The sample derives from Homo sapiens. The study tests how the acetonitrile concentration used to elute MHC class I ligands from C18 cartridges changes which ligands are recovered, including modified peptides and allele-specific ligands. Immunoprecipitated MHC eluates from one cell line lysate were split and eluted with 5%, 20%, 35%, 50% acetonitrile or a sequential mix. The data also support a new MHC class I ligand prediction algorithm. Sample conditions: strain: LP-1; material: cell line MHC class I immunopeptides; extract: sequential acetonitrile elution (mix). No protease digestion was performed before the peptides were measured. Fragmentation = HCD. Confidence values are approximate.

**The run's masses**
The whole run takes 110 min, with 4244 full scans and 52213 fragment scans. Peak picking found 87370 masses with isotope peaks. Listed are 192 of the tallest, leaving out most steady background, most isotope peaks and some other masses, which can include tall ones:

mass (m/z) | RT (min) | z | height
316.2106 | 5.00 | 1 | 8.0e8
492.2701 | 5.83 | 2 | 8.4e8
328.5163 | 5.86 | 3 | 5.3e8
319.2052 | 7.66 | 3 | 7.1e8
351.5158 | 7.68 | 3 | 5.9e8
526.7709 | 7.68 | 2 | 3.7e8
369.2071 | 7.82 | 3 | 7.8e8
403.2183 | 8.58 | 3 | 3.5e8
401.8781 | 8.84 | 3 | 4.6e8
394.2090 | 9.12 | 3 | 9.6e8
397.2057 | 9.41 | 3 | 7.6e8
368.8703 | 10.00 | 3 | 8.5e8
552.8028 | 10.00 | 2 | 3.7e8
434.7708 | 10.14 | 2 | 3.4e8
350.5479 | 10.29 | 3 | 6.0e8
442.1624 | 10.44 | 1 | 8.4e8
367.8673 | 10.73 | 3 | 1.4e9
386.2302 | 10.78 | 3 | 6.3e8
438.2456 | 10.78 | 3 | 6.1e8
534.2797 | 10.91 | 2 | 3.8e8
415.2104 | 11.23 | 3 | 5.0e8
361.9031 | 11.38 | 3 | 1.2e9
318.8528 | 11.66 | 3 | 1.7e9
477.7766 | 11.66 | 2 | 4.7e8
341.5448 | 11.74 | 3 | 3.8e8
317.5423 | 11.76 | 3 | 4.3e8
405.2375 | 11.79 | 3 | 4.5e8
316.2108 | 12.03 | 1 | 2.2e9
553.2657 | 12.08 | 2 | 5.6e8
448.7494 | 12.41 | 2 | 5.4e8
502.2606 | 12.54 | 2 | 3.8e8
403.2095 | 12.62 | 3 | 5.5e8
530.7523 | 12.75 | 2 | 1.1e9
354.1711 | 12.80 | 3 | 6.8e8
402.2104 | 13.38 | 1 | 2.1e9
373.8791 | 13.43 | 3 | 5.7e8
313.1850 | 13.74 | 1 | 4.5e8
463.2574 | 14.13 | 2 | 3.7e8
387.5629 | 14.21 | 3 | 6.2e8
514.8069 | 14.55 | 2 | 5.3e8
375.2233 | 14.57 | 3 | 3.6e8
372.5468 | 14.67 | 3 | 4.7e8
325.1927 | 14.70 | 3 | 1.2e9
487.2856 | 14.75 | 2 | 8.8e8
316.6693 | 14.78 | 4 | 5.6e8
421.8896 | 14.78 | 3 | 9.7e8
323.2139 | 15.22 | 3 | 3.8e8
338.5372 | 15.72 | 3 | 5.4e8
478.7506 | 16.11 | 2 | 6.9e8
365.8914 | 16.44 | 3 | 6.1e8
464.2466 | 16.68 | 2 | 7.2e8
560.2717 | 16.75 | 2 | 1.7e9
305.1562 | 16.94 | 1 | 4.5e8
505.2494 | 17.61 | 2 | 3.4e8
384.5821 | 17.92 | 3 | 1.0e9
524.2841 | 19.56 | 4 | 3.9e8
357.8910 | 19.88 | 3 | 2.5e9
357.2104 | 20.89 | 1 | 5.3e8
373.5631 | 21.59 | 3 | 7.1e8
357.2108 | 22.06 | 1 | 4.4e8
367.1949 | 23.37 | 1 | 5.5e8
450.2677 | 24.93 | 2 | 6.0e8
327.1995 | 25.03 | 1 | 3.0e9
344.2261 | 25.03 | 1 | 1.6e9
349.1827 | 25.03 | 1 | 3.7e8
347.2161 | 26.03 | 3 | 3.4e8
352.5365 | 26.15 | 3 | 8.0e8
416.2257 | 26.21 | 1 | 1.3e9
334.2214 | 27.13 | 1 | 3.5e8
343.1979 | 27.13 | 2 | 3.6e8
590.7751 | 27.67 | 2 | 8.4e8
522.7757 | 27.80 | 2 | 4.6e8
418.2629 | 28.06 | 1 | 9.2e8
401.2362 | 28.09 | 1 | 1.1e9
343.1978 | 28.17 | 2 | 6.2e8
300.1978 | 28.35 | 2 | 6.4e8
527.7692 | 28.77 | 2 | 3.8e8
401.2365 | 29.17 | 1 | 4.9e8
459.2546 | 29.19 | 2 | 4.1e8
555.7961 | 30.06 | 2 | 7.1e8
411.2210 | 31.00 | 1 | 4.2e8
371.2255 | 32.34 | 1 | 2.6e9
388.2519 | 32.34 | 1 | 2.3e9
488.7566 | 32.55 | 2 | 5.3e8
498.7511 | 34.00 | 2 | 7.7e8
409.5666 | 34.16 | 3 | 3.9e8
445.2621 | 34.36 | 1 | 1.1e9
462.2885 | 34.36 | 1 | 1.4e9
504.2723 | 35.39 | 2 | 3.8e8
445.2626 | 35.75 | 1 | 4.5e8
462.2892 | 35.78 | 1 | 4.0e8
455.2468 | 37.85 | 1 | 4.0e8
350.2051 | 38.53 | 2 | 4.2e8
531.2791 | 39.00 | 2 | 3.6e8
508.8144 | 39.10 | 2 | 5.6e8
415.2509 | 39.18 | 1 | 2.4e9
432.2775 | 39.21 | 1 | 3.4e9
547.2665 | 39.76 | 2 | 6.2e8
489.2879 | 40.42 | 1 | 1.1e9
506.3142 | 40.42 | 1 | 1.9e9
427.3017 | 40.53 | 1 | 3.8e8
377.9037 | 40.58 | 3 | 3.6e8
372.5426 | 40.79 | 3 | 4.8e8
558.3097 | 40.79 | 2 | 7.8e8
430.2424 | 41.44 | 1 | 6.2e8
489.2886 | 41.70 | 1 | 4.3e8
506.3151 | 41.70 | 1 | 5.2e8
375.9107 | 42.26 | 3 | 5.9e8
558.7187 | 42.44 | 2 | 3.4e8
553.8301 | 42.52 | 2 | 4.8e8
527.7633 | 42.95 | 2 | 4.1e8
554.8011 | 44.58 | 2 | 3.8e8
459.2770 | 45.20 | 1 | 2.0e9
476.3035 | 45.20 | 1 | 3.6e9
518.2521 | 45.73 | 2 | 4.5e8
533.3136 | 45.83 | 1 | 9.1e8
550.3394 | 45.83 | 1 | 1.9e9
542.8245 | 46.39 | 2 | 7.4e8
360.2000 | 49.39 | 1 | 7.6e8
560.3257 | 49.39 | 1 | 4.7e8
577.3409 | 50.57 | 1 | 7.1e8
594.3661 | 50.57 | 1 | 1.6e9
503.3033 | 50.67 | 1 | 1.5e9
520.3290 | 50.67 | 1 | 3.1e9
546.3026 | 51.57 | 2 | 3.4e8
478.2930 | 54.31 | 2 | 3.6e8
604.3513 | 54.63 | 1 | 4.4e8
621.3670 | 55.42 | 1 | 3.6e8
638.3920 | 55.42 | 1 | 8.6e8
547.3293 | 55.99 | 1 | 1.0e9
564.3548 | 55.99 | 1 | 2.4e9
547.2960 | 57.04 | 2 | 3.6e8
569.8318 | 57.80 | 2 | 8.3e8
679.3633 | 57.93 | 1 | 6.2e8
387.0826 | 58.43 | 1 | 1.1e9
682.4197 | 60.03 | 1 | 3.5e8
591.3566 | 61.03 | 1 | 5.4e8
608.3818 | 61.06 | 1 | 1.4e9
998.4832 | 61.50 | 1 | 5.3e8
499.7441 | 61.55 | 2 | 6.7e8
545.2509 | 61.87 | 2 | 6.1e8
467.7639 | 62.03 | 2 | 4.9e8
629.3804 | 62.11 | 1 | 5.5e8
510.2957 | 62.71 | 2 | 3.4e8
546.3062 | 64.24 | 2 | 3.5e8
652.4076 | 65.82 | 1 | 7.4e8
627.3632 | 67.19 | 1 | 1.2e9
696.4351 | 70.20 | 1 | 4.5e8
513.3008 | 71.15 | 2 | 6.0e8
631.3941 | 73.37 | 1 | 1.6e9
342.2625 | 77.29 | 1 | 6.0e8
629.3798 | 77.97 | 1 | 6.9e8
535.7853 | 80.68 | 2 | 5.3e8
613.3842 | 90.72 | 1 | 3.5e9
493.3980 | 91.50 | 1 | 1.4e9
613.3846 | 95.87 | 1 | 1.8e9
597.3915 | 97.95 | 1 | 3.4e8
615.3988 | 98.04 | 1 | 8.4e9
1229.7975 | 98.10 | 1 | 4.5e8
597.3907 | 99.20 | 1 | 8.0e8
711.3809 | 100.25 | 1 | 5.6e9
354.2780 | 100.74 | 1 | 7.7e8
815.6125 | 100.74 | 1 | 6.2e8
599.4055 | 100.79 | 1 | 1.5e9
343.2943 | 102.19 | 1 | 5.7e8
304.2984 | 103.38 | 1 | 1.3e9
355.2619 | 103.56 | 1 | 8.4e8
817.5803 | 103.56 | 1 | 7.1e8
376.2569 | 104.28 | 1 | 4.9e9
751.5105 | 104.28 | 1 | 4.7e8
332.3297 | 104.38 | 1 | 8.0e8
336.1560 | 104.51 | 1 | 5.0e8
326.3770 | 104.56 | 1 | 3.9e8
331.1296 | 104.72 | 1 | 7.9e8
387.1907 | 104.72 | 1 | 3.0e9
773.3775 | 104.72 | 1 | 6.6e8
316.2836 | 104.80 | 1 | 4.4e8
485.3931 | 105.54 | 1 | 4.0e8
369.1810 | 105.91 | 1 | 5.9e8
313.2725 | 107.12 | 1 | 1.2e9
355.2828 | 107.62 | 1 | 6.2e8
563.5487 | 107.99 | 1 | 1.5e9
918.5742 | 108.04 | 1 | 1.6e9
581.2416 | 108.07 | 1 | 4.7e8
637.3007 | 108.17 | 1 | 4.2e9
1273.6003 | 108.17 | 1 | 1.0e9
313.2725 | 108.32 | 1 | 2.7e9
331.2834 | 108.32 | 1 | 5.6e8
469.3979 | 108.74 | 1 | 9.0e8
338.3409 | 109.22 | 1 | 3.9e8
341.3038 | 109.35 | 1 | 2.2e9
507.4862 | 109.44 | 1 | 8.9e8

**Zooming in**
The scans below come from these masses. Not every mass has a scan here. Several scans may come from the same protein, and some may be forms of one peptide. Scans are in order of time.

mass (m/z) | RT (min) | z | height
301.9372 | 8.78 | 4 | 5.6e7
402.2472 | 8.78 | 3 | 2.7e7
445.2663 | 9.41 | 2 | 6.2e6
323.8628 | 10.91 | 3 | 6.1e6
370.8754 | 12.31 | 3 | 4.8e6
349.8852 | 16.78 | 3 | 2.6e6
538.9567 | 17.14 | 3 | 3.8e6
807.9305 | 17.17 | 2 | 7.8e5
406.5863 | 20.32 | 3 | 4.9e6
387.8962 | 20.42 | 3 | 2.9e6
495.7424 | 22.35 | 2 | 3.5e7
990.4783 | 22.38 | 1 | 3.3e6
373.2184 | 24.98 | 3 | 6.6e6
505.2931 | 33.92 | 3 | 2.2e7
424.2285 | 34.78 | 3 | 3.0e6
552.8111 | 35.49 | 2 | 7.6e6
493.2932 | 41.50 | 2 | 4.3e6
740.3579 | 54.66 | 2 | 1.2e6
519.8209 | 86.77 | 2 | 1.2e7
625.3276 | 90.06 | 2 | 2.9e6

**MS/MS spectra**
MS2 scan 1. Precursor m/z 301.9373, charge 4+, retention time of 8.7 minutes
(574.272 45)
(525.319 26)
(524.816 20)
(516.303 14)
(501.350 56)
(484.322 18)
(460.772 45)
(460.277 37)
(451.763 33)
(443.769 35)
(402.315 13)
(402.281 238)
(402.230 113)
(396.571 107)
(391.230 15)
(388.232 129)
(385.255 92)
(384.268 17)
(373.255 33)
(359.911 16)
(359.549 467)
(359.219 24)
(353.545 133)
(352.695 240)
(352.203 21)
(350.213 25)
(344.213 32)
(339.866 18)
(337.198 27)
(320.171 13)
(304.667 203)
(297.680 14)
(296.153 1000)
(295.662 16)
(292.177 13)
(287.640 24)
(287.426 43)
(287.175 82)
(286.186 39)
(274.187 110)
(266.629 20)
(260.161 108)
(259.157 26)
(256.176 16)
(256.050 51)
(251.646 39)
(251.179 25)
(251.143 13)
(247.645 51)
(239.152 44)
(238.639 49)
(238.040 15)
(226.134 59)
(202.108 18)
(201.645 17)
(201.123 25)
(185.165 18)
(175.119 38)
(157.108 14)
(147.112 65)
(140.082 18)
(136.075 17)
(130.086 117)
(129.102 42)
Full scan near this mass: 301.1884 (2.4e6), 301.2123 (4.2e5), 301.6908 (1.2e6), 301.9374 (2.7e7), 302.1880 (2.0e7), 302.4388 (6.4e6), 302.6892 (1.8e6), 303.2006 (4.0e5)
Annotation: 129.102 (y1-H2O), 130.086 (y1-NH3), 136.075 (Imm-Y), 147.112 (y1), 201.645 (y3^2), 238.639 (b3^2), 251.179 (y4^2), 256.176 (int(VR)), 286.186 (y2-NH3), 287.640 (b4-NH3^2), 292.177 (a2), 296.153 (b4^2), 297.680 (precursor-NH3^4), 320.171 (b2), 350.213 (y8^3), 352.695 (b5^2), 353.545 (b8^3), 384.268 (y3-H2O), 385.255 (y3-NH3), 402.230 (b6^2), 402.281 (y3), 451.763 (b7^2), 484.322 (y4-NH3), 501.350 (y4), 516.303 (y8-NH3^2), 524.816 (y8^2), 574.272 (b4-NH3)
Proposed peptide: RYRDIVVRK [firm]
Source protein: Chromodomain Y-like protein (CDYL, Q9Y232)

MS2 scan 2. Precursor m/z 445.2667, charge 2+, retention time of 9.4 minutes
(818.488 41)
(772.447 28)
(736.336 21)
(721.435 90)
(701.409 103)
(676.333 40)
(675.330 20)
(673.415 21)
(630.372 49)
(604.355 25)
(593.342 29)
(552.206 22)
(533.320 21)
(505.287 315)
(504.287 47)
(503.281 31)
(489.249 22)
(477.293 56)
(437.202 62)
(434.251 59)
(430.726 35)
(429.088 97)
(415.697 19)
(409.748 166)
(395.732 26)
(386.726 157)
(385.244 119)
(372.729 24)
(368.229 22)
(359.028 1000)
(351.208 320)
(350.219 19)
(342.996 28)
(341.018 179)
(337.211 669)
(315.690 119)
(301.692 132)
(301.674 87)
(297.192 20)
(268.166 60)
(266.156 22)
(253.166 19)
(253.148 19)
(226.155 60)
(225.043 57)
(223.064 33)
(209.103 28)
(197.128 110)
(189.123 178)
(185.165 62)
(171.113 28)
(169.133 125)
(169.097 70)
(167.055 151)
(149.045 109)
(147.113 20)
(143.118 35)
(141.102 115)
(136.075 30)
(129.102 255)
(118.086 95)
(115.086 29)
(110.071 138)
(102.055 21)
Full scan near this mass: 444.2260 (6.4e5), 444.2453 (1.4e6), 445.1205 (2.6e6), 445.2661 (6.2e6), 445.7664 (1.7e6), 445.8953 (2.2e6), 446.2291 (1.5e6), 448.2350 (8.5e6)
Annotation: 110.071 (Imm-H), 118.086 (y1), 141.102 (a2), 169.097 (b2), 171.113 (y2-H2O), 189.123 (y2), 253.148 (b5^2), 268.166 (int(PVA)), 297.192 (b3), 301.674 (b6^2), 350.219 (b4-H2O), 351.208 (b7^2), 368.229 (b4), 385.244 (y4), 386.726 (b8^2), 409.748 (y8^2), 434.251 (int(PKAH)), 477.293 (a5), 505.287 (b5), 593.342 (y6), 630.372 (int(PKAHPV)), 673.415 (a7), 701.409 (b7), 721.435 (y7), 772.447 (b8), 818.488 (y8)
Proposed peptide: APKAHPVAV [firm]
Source protein: Methyl-CpG-binding domain protein 1 (MBD1, Q9UIS9)

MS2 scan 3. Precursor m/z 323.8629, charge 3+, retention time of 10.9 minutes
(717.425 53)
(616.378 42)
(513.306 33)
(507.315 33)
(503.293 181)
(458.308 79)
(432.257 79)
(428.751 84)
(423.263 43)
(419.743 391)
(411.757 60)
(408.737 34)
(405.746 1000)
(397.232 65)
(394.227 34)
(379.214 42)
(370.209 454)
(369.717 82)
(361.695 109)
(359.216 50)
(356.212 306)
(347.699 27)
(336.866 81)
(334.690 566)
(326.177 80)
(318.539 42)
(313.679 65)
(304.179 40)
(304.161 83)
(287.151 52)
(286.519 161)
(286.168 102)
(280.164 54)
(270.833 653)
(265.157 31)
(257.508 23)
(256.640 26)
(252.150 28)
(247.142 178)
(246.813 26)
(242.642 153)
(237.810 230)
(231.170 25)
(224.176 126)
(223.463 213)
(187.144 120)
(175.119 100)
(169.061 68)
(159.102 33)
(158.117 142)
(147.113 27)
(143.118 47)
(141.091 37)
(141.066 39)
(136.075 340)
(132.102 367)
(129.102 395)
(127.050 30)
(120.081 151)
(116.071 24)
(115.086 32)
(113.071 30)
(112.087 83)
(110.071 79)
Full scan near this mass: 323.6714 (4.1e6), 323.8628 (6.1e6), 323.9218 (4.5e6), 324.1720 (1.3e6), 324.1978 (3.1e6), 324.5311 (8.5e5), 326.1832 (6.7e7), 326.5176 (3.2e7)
Annotation: 110.071 (Imm-H), 112.087 (Imm-R-NH3), 120.081 (Imm-F), 132.102 (y1), 231.170 (y2), 256.640 (b4^2), 286.168 (b2-H2O), 287.151 (b2-NH3), 304.179 (b2), 326.177 (b5-NH3^2), 334.690 (b5^2), 361.695 (b6-NH3^2), 370.209 (b6^2), 411.757 (y7^2), 419.743 (b7^2), 458.308 (y4)
Proposed peptide: FRAHRAVL [firm]
Source protein: Transcription regulator protein BACH2 (BACH2, Q9BYV9) (or a close relative)

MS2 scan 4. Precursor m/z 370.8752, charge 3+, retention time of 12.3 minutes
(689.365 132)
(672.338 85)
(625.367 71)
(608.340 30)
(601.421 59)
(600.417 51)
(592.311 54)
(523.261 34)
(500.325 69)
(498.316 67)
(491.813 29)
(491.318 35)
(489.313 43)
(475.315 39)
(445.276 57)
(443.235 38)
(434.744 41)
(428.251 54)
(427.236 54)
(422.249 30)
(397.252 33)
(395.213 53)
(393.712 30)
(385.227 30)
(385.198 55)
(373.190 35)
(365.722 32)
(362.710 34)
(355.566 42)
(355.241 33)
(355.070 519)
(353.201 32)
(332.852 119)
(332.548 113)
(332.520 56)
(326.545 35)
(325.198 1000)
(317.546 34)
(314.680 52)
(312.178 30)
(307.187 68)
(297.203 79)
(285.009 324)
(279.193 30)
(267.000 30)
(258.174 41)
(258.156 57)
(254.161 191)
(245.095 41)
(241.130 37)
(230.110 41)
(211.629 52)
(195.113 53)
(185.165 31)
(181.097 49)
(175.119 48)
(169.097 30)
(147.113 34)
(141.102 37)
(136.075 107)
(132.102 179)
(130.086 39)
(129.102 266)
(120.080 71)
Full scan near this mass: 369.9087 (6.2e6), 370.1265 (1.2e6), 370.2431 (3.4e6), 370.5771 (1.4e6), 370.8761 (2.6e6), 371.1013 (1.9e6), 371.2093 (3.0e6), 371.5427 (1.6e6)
Annotation: 132.102 (y1), 211.629 (b4^2), 254.161 (b2), 297.203 (a3), 307.187 (b3-H2O), 325.198 (b3), 373.190 (int(PM(+15.99)K)), 385.198 (y7-NH3^2), 393.712 (y7^2), 422.249 (b4), 428.251 (y4-NH3), 445.276 (y4), 592.311 (y5), 625.367 (y6-CH4SO), 672.338 (y6-NH3), 689.365 (y6)
Proposed peptide: RPAPPM(+15.99)KGQL [firm]
Source protein: Large ribosomal subunit protein mL52 (MRPL52, Q86TS9)

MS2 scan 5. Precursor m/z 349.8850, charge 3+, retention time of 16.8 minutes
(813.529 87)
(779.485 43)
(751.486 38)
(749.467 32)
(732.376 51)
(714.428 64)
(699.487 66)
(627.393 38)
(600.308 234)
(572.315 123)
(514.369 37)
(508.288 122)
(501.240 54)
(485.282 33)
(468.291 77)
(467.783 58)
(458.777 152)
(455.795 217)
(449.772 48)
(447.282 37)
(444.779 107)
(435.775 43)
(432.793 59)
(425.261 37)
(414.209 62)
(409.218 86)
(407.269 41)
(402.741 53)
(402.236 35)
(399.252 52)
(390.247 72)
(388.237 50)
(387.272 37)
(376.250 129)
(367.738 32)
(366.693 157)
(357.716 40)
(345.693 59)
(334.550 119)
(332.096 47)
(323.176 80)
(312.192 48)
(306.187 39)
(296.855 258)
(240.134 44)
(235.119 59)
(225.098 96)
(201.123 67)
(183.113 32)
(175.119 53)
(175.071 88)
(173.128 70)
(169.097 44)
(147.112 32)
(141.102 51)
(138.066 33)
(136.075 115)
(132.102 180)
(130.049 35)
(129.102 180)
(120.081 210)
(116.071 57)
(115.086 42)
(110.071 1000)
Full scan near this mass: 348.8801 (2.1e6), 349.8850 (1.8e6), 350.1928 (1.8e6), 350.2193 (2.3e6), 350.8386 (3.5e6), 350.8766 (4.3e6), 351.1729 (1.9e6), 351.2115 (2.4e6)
Annotation: 110.071 (Imm-H), 132.102 (y1), 235.119 (b2), 345.693 (b6^2), 402.236 (b7^2), 407.269 (y7^2), 447.282 (y8-NH3^2), 449.772 (b8-H2O^2), 455.795 (y8^2), 458.777 (b8^2), 514.369 (y4), 699.487 (y6), 813.529 (y7)
Proposed peptide: HPNGKRLLI [firm]
Source protein: Jouberin (AHI1, Q8N157)

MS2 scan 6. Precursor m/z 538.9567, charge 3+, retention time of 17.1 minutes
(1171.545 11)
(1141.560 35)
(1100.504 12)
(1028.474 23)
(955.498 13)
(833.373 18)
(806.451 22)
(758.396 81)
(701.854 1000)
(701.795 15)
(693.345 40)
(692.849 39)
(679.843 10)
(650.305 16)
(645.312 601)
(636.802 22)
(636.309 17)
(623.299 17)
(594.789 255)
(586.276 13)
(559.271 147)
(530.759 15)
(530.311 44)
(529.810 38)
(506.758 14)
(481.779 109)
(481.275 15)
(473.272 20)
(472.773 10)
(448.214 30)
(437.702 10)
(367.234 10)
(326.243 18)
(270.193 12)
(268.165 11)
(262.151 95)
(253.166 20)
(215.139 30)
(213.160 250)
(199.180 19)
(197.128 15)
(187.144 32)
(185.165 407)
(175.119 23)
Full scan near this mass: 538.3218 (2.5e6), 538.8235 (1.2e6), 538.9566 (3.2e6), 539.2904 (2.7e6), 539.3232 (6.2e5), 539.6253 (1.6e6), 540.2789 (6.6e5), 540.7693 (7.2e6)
Annotation: 175.119 (y1), 185.165 (a2), 187.144 (int(IT-CO)), 197.128 (int(IT-H2O)), 213.160 (b2), 215.139 (int(IT)), 262.151 (y2), 326.243 (b3), 448.214 (y4), 530.759 (y9^2), 559.271 (y10^2), 586.276 (y11-NH3^2), 594.789 (y11^2), 636.309 (y12-H2O^2), 636.802 (y12-NH3^2), 645.312 (y12^2), 692.849 (y13-H2O^2), 693.345 (y13-NH3^2), 701.854 (y13^2), 758.396 (y14^2), 833.373 (y7), 1100.504 (y10-NH3), 1171.545 (y11-NH3)
Proposed peptide: VIITAGARQQEGESR [firm]
Source protein: L-lactate dehydrogenase A chain (LDHA, P00338)

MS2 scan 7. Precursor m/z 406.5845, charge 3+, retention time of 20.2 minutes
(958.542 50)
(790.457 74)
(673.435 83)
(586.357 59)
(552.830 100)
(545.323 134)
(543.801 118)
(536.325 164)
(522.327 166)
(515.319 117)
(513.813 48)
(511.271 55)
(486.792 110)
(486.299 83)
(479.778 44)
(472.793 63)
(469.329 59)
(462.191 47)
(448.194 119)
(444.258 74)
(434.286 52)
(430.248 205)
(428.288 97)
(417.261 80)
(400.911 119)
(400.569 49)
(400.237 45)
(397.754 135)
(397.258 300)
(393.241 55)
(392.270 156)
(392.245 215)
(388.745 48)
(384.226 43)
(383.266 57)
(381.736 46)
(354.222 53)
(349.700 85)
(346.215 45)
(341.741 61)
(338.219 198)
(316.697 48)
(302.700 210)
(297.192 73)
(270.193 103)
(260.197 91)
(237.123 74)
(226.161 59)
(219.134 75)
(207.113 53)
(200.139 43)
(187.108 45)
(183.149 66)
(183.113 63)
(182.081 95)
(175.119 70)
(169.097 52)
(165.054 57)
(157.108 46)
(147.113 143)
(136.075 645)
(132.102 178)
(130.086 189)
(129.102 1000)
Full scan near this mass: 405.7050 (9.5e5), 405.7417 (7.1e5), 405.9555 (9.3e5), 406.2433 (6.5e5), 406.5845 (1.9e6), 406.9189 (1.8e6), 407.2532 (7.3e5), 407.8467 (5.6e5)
Annotation: 132.102 (y1), 136.075 (Imm-Y), 226.161 (b4-H2O^2), 260.197 (y2), 270.193 (b2), 297.192 (int(PAK)), 316.697 (b5^2), 384.226 (int(SPAK)), 400.911 (precursor-NH3^3), 428.288 (y4), 444.258 (b8^2), 469.329 (b4), 479.778 (b9^2), 515.319 (y5), 586.357 (y6), 790.457 (b7), 958.542 (b9)
Proposed peptide: RLKAYASPAKL [firm]
Source protein: Glutamine amidotransferase-like class 1 domain-containing protein 1 (GATD1, Q8NB37)

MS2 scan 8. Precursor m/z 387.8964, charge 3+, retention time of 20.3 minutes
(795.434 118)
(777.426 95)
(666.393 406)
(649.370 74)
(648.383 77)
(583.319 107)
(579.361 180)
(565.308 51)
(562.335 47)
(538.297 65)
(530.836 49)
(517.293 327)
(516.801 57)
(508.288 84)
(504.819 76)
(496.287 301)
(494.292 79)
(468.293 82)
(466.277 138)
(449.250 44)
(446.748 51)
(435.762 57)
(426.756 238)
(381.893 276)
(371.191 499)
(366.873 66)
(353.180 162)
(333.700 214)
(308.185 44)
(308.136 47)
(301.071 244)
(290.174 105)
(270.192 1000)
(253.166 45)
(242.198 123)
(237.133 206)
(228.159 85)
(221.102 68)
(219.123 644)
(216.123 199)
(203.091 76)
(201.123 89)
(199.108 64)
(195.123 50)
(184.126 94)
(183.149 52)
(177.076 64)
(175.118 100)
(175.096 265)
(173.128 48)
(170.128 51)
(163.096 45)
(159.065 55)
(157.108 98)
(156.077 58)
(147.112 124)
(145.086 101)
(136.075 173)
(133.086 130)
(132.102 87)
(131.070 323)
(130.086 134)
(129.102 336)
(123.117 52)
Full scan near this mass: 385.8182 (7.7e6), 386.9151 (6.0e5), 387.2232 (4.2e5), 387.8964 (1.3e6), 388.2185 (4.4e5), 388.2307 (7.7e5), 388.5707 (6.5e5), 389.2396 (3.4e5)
Annotation: 129.102 (y1-H2O), 130.086 (y1-NH3), 136.075 (Imm-Y), 147.112 (y1), 173.128 (int(SL-CO)), 175.118 (b3-H2O^2), 184.126 (b3^2), 201.123 (int(SL)), 242.198 (a2), 253.166 (b2-NH3), 270.192 (b2), 333.700 (y5^2), 381.893 (precursor-H2O^3), 426.756 (b7^2), 446.748 (y7^2), 449.250 (y3-NH3), 466.277 (y3), 468.293 (a4), 496.287 (b4), 508.288 (b8^2), 562.335 (y4-NH3), 565.308 (b5-H2O), 579.361 (y4), 583.319 (b5), 648.383 (y5-H2O), 649.370 (y5-NH3), 666.393 (y5), 777.426 (y6-H2O), 795.434 (y6)
Proposed peptide: RLPESLRYK [firm]
Source protein: Tuberin (TSC2, P49815)

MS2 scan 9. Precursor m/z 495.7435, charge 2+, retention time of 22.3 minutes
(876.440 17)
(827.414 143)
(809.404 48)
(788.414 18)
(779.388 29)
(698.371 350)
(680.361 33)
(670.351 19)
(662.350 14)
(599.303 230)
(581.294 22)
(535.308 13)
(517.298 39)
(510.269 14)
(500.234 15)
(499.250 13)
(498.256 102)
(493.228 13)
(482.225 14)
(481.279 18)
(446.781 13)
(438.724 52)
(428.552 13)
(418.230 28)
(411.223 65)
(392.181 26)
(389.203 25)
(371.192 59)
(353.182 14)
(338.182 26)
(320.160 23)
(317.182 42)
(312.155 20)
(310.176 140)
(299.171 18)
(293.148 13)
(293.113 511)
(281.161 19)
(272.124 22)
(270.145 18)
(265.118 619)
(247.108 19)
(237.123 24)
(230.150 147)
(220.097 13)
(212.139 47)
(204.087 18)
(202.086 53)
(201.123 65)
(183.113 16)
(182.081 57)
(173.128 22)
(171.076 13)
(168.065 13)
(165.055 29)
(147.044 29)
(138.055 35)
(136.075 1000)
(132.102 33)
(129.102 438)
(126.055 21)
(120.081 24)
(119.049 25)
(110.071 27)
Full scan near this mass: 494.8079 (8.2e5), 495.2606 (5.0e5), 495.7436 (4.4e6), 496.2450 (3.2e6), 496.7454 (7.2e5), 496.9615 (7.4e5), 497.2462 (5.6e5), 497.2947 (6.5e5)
Annotation: 136.075 (Imm-Y), 173.128 (int(VT-CO)), 182.081 (y1), 183.113 (int(VT-H2O)), 201.123 (int(VT)), 212.139 (int(TK-H2O)), 230.150 (int(TK)), 265.118 (a2), 293.113 (b2), 293.148 (y2-NH3), 299.171 (int(STK-H2O)), 310.176 (y2), 317.182 (int(STK)), 389.203 (int(VTST)), 392.181 (b3), 411.223 (y3), 418.230 (int(TSTK)), 493.228 (b4), 498.256 (y4), 581.294 (y5-H2O), 599.303 (y5), 680.361 (y6-H2O), 698.371 (y6), 809.404 (b7), 827.414 (y7)
Proposed peptide: YEVTSTKY [firm]
Source protein: Dolichyl-diphosphooligosaccharide--protein glycosyltransferase subunit TMEM258 (TMEM258, P61165)

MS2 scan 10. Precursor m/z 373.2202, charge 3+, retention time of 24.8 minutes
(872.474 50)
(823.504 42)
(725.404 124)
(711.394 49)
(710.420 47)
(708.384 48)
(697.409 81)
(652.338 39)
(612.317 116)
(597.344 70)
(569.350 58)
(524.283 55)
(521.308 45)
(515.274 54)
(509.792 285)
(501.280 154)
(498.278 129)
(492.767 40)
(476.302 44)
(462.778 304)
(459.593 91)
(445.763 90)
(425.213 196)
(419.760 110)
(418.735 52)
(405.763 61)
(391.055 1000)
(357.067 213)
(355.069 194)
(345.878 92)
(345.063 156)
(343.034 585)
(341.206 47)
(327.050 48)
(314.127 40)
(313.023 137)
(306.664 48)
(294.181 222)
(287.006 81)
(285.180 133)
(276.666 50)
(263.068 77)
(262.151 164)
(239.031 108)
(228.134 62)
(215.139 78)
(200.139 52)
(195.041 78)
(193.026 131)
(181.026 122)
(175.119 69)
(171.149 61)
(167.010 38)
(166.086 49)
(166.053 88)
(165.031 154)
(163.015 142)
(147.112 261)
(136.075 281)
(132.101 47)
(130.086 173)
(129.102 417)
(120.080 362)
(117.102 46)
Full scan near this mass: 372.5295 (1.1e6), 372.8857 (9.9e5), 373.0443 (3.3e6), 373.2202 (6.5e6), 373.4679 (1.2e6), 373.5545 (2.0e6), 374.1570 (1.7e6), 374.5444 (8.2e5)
Annotation: 120.080 (Imm-F), 129.102 (y1-H2O), 130.086 (y1-NH3), 147.112 (y1), 200.139 (a2), 228.134 (b2), 294.181 (y2), 445.763 (y7^2), 498.278 (b4), 501.280 (y8-NH3^2), 509.792 (y8^2), 521.308 (y4), 569.350 (a5), 597.344 (b5), 711.394 (b6)
Proposed peptide: VQRNVNIFK [firm]
Source protein: L-lactate dehydrogenase A chain (LDHA, P00338)

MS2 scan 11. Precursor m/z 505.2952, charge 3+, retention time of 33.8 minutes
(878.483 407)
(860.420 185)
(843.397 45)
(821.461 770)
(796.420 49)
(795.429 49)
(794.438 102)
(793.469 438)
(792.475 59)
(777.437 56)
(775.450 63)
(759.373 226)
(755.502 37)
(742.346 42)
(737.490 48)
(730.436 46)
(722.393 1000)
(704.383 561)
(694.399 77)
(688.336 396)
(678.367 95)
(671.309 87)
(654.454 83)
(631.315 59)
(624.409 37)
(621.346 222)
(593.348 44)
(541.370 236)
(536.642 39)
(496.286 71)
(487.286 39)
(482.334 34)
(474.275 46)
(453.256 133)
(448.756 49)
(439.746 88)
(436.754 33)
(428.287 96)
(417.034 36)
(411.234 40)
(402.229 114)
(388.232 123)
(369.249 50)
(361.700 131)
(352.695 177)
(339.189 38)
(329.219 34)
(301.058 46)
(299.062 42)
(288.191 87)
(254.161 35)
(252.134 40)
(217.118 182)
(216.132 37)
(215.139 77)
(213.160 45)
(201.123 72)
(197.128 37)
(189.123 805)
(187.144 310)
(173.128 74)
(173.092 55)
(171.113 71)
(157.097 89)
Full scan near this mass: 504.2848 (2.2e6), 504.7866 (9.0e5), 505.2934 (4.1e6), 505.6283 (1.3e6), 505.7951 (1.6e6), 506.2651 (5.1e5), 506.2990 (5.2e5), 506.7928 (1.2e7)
Annotation: 216.132 (b2), 329.219 (b3), 369.249 (b7-H2O^2), 428.287 (b4), 541.370 (b5), 631.315 (y5), 654.454 (b6), 671.309 (y6-NH3), 688.336 (y6), 737.490 (b7-H2O), 742.346 (y7-NH3), 755.502 (b7), 759.373 (y7), 843.397 (y8-NH3), 860.420 (y8)
Proposed peptide: SKLVIITAGARQQE [firm]
Source protein: L-lactate dehydrogenase A chain (LDHA, P00338)

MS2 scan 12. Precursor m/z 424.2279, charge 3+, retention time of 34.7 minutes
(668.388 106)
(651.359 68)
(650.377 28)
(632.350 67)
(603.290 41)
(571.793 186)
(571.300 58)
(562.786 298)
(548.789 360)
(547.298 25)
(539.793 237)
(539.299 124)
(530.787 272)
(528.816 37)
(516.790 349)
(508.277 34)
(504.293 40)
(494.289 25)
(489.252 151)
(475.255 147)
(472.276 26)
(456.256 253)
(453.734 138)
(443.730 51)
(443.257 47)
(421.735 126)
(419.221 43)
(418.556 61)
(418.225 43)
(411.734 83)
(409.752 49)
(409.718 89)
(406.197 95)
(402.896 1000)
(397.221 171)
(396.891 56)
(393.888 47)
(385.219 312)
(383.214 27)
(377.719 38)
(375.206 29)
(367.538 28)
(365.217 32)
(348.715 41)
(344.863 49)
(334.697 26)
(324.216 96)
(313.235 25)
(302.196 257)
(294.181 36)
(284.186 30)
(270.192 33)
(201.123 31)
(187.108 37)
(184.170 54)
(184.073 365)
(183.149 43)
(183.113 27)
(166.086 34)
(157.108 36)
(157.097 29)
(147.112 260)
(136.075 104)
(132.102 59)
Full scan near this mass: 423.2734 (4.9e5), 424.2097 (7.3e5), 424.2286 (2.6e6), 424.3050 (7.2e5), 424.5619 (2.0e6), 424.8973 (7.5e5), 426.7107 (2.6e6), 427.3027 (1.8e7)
Annotation: 147.112 (y1), 183.113 (y3^2), 270.192 (b2), 294.181 (y2), 334.697 (y5^2), 365.217 (y3), 385.219 (b3), 402.896 (precursor-CH4SO^3), 411.734 (y7-CH4SO^2), 418.225 (precursor-H2O^3), 418.556 (precursor-NH3^3), 443.730 (y7^2), 453.734 (b7^2), 456.256 (b4), 489.252 (b8^2), 504.293 (y4-NH3), 548.789 (y9-H2O^2), 562.786 (b9^2), 603.290 (b5), 651.359 (y5-NH3), 668.388 (y5)
Proposed peptide: RLDAM(+15.99)FRAFK [firm]
Source protein: Calpain small subunit 1 (CAPNS1, P04632) (or a close relative)

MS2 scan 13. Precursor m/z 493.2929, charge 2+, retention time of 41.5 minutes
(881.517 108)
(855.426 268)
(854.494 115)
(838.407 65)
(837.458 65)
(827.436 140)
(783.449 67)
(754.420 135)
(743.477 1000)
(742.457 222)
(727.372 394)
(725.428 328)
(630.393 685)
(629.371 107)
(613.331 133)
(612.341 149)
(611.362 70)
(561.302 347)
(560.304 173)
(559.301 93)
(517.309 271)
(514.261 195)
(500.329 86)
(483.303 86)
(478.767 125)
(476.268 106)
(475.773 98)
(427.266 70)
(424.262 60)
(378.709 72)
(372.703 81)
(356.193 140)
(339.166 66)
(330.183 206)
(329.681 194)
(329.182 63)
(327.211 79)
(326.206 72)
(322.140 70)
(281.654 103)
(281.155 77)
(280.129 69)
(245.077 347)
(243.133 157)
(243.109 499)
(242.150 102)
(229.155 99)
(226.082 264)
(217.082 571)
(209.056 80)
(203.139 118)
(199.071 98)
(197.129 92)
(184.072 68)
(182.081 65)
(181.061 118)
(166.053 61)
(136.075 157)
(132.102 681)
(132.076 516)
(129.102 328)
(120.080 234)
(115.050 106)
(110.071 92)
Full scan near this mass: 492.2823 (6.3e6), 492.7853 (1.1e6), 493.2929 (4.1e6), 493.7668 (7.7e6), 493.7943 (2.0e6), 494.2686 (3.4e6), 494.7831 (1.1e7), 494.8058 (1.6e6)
Annotation: 132.102 (y1), 203.139 (y2), 226.082 (b2-NH3), 243.109 (b2), 339.166 (b3-NH3), 356.193 (b3), 427.266 (y8-H2O^2), 517.309 (y5), 630.393 (y6), 743.477 (y7), 783.449 (b7), 837.458 (b8-NH3)
Proposed peptide: NQLIRASAL [firm]
Source protein: AP-3 complex subunit beta-1 (AP3B1, O00203) (or a close relative)

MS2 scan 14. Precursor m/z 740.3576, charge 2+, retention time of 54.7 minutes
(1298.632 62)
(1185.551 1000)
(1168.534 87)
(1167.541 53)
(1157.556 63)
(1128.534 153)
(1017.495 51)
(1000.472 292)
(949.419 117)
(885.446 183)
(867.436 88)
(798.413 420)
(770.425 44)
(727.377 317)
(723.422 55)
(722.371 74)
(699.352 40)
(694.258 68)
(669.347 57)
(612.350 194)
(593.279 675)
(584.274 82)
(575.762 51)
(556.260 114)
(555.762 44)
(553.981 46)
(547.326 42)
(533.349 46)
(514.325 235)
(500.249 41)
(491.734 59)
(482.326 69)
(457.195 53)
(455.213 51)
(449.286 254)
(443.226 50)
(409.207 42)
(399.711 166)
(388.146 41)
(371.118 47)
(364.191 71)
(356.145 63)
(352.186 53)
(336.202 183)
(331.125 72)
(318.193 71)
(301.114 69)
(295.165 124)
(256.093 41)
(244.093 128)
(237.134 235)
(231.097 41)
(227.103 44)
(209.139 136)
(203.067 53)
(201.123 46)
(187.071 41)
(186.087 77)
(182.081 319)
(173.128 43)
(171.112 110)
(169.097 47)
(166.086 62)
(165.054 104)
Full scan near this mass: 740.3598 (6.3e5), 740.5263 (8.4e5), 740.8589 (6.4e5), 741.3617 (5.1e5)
Annotation: 171.112 (int(GL)), 182.081 (y1), 186.087 (int(QG)), 187.071 (int(DA)), 203.067 (int(SD)), 209.139 (a2), 237.134 (b2), 244.093 (int(DQ)), 295.165 (y2), 301.114 (int(DQG)), 318.193 (b3-H2O), 331.125 (int(SDQ)), 336.202 (b3), 352.186 (y3), 364.191 (b6^2), 388.146 (int(SDQG)), 399.711 (b7^2), 443.226 (b8^2), 449.286 (b4), 491.734 (b9-H2O^2), 555.762 (b10-H2O^2), 556.260 (b10-NH3^2), 584.274 (b11-H2O^2), 593.279 (b11^2), 612.350 (b5), 727.377 (b6), 798.413 (b7), 867.436 (b8-H2O), 885.446 (b8), 1000.472 (b9), 1128.534 (b10), 1157.556 (a11), 1167.541 (b11-H2O), 1168.534 (b11-NH3), 1185.551 (b11), 1298.632 (b12)
Proposed peptide: HVVIYDASDQGLY [firm]
Source protein: 3-mercaptopyruvate sulfurtransferase (MPST, P25325)

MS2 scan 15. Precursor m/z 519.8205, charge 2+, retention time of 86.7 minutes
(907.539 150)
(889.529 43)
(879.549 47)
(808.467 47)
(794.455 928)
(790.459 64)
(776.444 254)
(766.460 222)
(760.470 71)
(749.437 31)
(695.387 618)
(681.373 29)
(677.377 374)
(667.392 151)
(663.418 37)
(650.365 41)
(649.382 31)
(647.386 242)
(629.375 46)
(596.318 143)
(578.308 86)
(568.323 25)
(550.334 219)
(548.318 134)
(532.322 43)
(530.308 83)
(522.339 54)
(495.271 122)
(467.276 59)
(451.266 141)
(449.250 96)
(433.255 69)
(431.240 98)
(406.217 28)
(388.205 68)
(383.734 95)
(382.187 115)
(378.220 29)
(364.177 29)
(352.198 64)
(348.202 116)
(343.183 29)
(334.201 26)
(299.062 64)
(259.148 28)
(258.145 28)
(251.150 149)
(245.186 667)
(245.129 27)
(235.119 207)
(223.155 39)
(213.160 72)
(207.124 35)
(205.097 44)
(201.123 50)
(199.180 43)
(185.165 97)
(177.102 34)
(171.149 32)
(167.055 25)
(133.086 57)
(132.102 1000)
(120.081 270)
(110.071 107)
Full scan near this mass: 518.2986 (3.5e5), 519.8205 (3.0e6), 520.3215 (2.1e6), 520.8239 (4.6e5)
Annotation: 110.071 (Imm-H), 120.081 (Imm-F), 132.102 (y1), 185.165 (int(VL-CO)), 201.123 (int(TV)), 207.124 (int(PH-CO)), 213.160 (int(VL)), 223.155 (int(HL-CO)), 235.119 (int(PH)), 245.129 (b2), 245.186 (y2), 251.150 (int(HL)), 348.202 (int(PHL)), 352.198 (int(HLT)), 364.177 (b3-H2O), 382.187 (b3), 449.250 (int(PHLT)), 451.266 (int(HLTV)), 467.276 (a4), 495.271 (b4), 548.318 (int(PHLTV)), 568.323 (a5), 578.308 (b5-H2O), 596.318 (b5), 647.386 (int(PHLTVV)), 667.392 (a6), 677.377 (b6-H2O), 695.387 (b6), 766.460 (a7), 776.444 (b7-H2O), 794.455 (b7), 879.549 (a8), 889.529 (b8-H2O), 907.539 (b8)
Proposed peptide: FPHLTVVLL [firm]
Source protein: Dolichyl-diphosphooligosaccharide--protein glycosyltransferase subunit TMEM258 (TMEM258, P61165)

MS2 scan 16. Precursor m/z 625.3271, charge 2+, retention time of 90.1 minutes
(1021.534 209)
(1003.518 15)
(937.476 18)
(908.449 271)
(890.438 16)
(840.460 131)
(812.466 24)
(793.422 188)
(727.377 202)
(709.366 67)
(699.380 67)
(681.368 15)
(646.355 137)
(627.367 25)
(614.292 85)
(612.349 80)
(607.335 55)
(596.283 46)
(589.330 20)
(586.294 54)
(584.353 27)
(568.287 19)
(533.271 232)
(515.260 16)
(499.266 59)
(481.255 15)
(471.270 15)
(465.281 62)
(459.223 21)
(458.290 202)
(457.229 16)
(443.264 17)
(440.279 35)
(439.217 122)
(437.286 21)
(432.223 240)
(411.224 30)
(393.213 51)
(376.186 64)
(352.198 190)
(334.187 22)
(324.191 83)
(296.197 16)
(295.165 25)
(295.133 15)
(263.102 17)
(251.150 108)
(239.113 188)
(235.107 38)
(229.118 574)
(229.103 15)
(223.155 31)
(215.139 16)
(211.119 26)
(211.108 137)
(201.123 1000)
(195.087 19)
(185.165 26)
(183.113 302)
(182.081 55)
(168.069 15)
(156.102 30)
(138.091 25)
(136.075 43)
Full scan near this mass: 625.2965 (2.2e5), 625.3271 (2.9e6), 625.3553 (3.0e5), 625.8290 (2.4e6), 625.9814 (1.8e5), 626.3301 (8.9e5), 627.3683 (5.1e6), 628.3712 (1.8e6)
Annotation: 136.075 (Imm-Y), 182.081 (y1), 201.123 (a2), 211.108 (b2-H2O), 211.119 (int(TH-CO)), 215.139 (int(IT)), 223.155 (int(HL-CO)), 229.118 (b2), 235.107 (int(DF-CO)), 239.113 (int(TH)), 251.150 (int(HL)), 263.102 (int(DF)), 295.165 (y2), 324.191 (b3-H2O), 334.187 (int(ITH-H2O)), 352.198 (int(ITH)), 376.186 (int(LDF)), 432.223 (y3), 439.217 (b4-H2O), 457.229 (b4), 465.281 (int(ITHL)), 499.266 (int(FITH)), 515.260 (y4-H2O), 533.271 (y4), 646.355 (y5), 793.422 (y6), 890.438 (y7-H2O), 908.449 (y7), 937.476 (b8-H2O), 1003.518 (y8-H2O), 1021.534 (y8)
Proposed peptide: EVLDFITHLY [firm]
Source protein: Bifunctional coenzyme A synthase (COASY, Q13057)

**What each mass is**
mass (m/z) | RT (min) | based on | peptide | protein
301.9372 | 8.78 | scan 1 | RYRDIVVRK | CDYL
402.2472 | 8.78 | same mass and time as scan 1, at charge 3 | RYRDIVVRK | CDYL
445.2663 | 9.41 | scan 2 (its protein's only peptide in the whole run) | APKAHPVAV | MBD1 (rests on one peptide)
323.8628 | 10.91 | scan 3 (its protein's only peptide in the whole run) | FRAHRAVL | BACH2 (or a close relative) (rests on one peptide)
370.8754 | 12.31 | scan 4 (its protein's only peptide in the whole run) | RPAPPM(+15.99)KGQL | MRPL52 (rests on one peptide)
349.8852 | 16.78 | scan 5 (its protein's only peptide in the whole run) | HPNGKRLLI | AHI1 (rests on one peptide)
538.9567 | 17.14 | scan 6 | VIITAGARQQEGESR | LDHA
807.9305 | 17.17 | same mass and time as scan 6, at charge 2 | VIITAGARQQEGESR | LDHA
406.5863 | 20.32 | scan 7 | RLKAYASPAKL | GATD1
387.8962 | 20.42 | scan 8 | RLPESLRYK | TSC2
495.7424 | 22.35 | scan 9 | YEVTSTKY | TMEM258
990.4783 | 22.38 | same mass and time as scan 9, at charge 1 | YEVTSTKY | TMEM258
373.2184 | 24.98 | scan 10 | VQRNVNIFK | LDHA
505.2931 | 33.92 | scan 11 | SKLVIITAGARQQE | LDHA
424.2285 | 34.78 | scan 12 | RLDAM(+15.99)FRAFK | CAPNS1 (or a close relative)
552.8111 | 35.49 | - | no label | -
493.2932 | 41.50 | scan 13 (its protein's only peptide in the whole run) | NQLIRASAL | AP3B1 (or a close relative) (rests on one peptide)
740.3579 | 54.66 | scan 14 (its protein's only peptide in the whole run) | HVVIYDASDQGLY | MPST (rests on one peptide)
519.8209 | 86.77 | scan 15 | FPHLTVVLL | TMEM258
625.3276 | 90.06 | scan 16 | EVLDFITHLY | COASY

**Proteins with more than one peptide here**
- Scans 6, 10 and 11: 3 peptides of L-lactate dehydrogenase A chain (LDHA, P00338). These scans cover residues 89-106 and 110-118 of its 332 residues.
- Scans 9 and 15: 2 peptides of Dolichyl-diphosphooligosaccharide--protein glycosyltransferase subunit TMEM258 (TMEM258, P61165). These scans cover residues 18-26 and 39-46 of its 79 residues.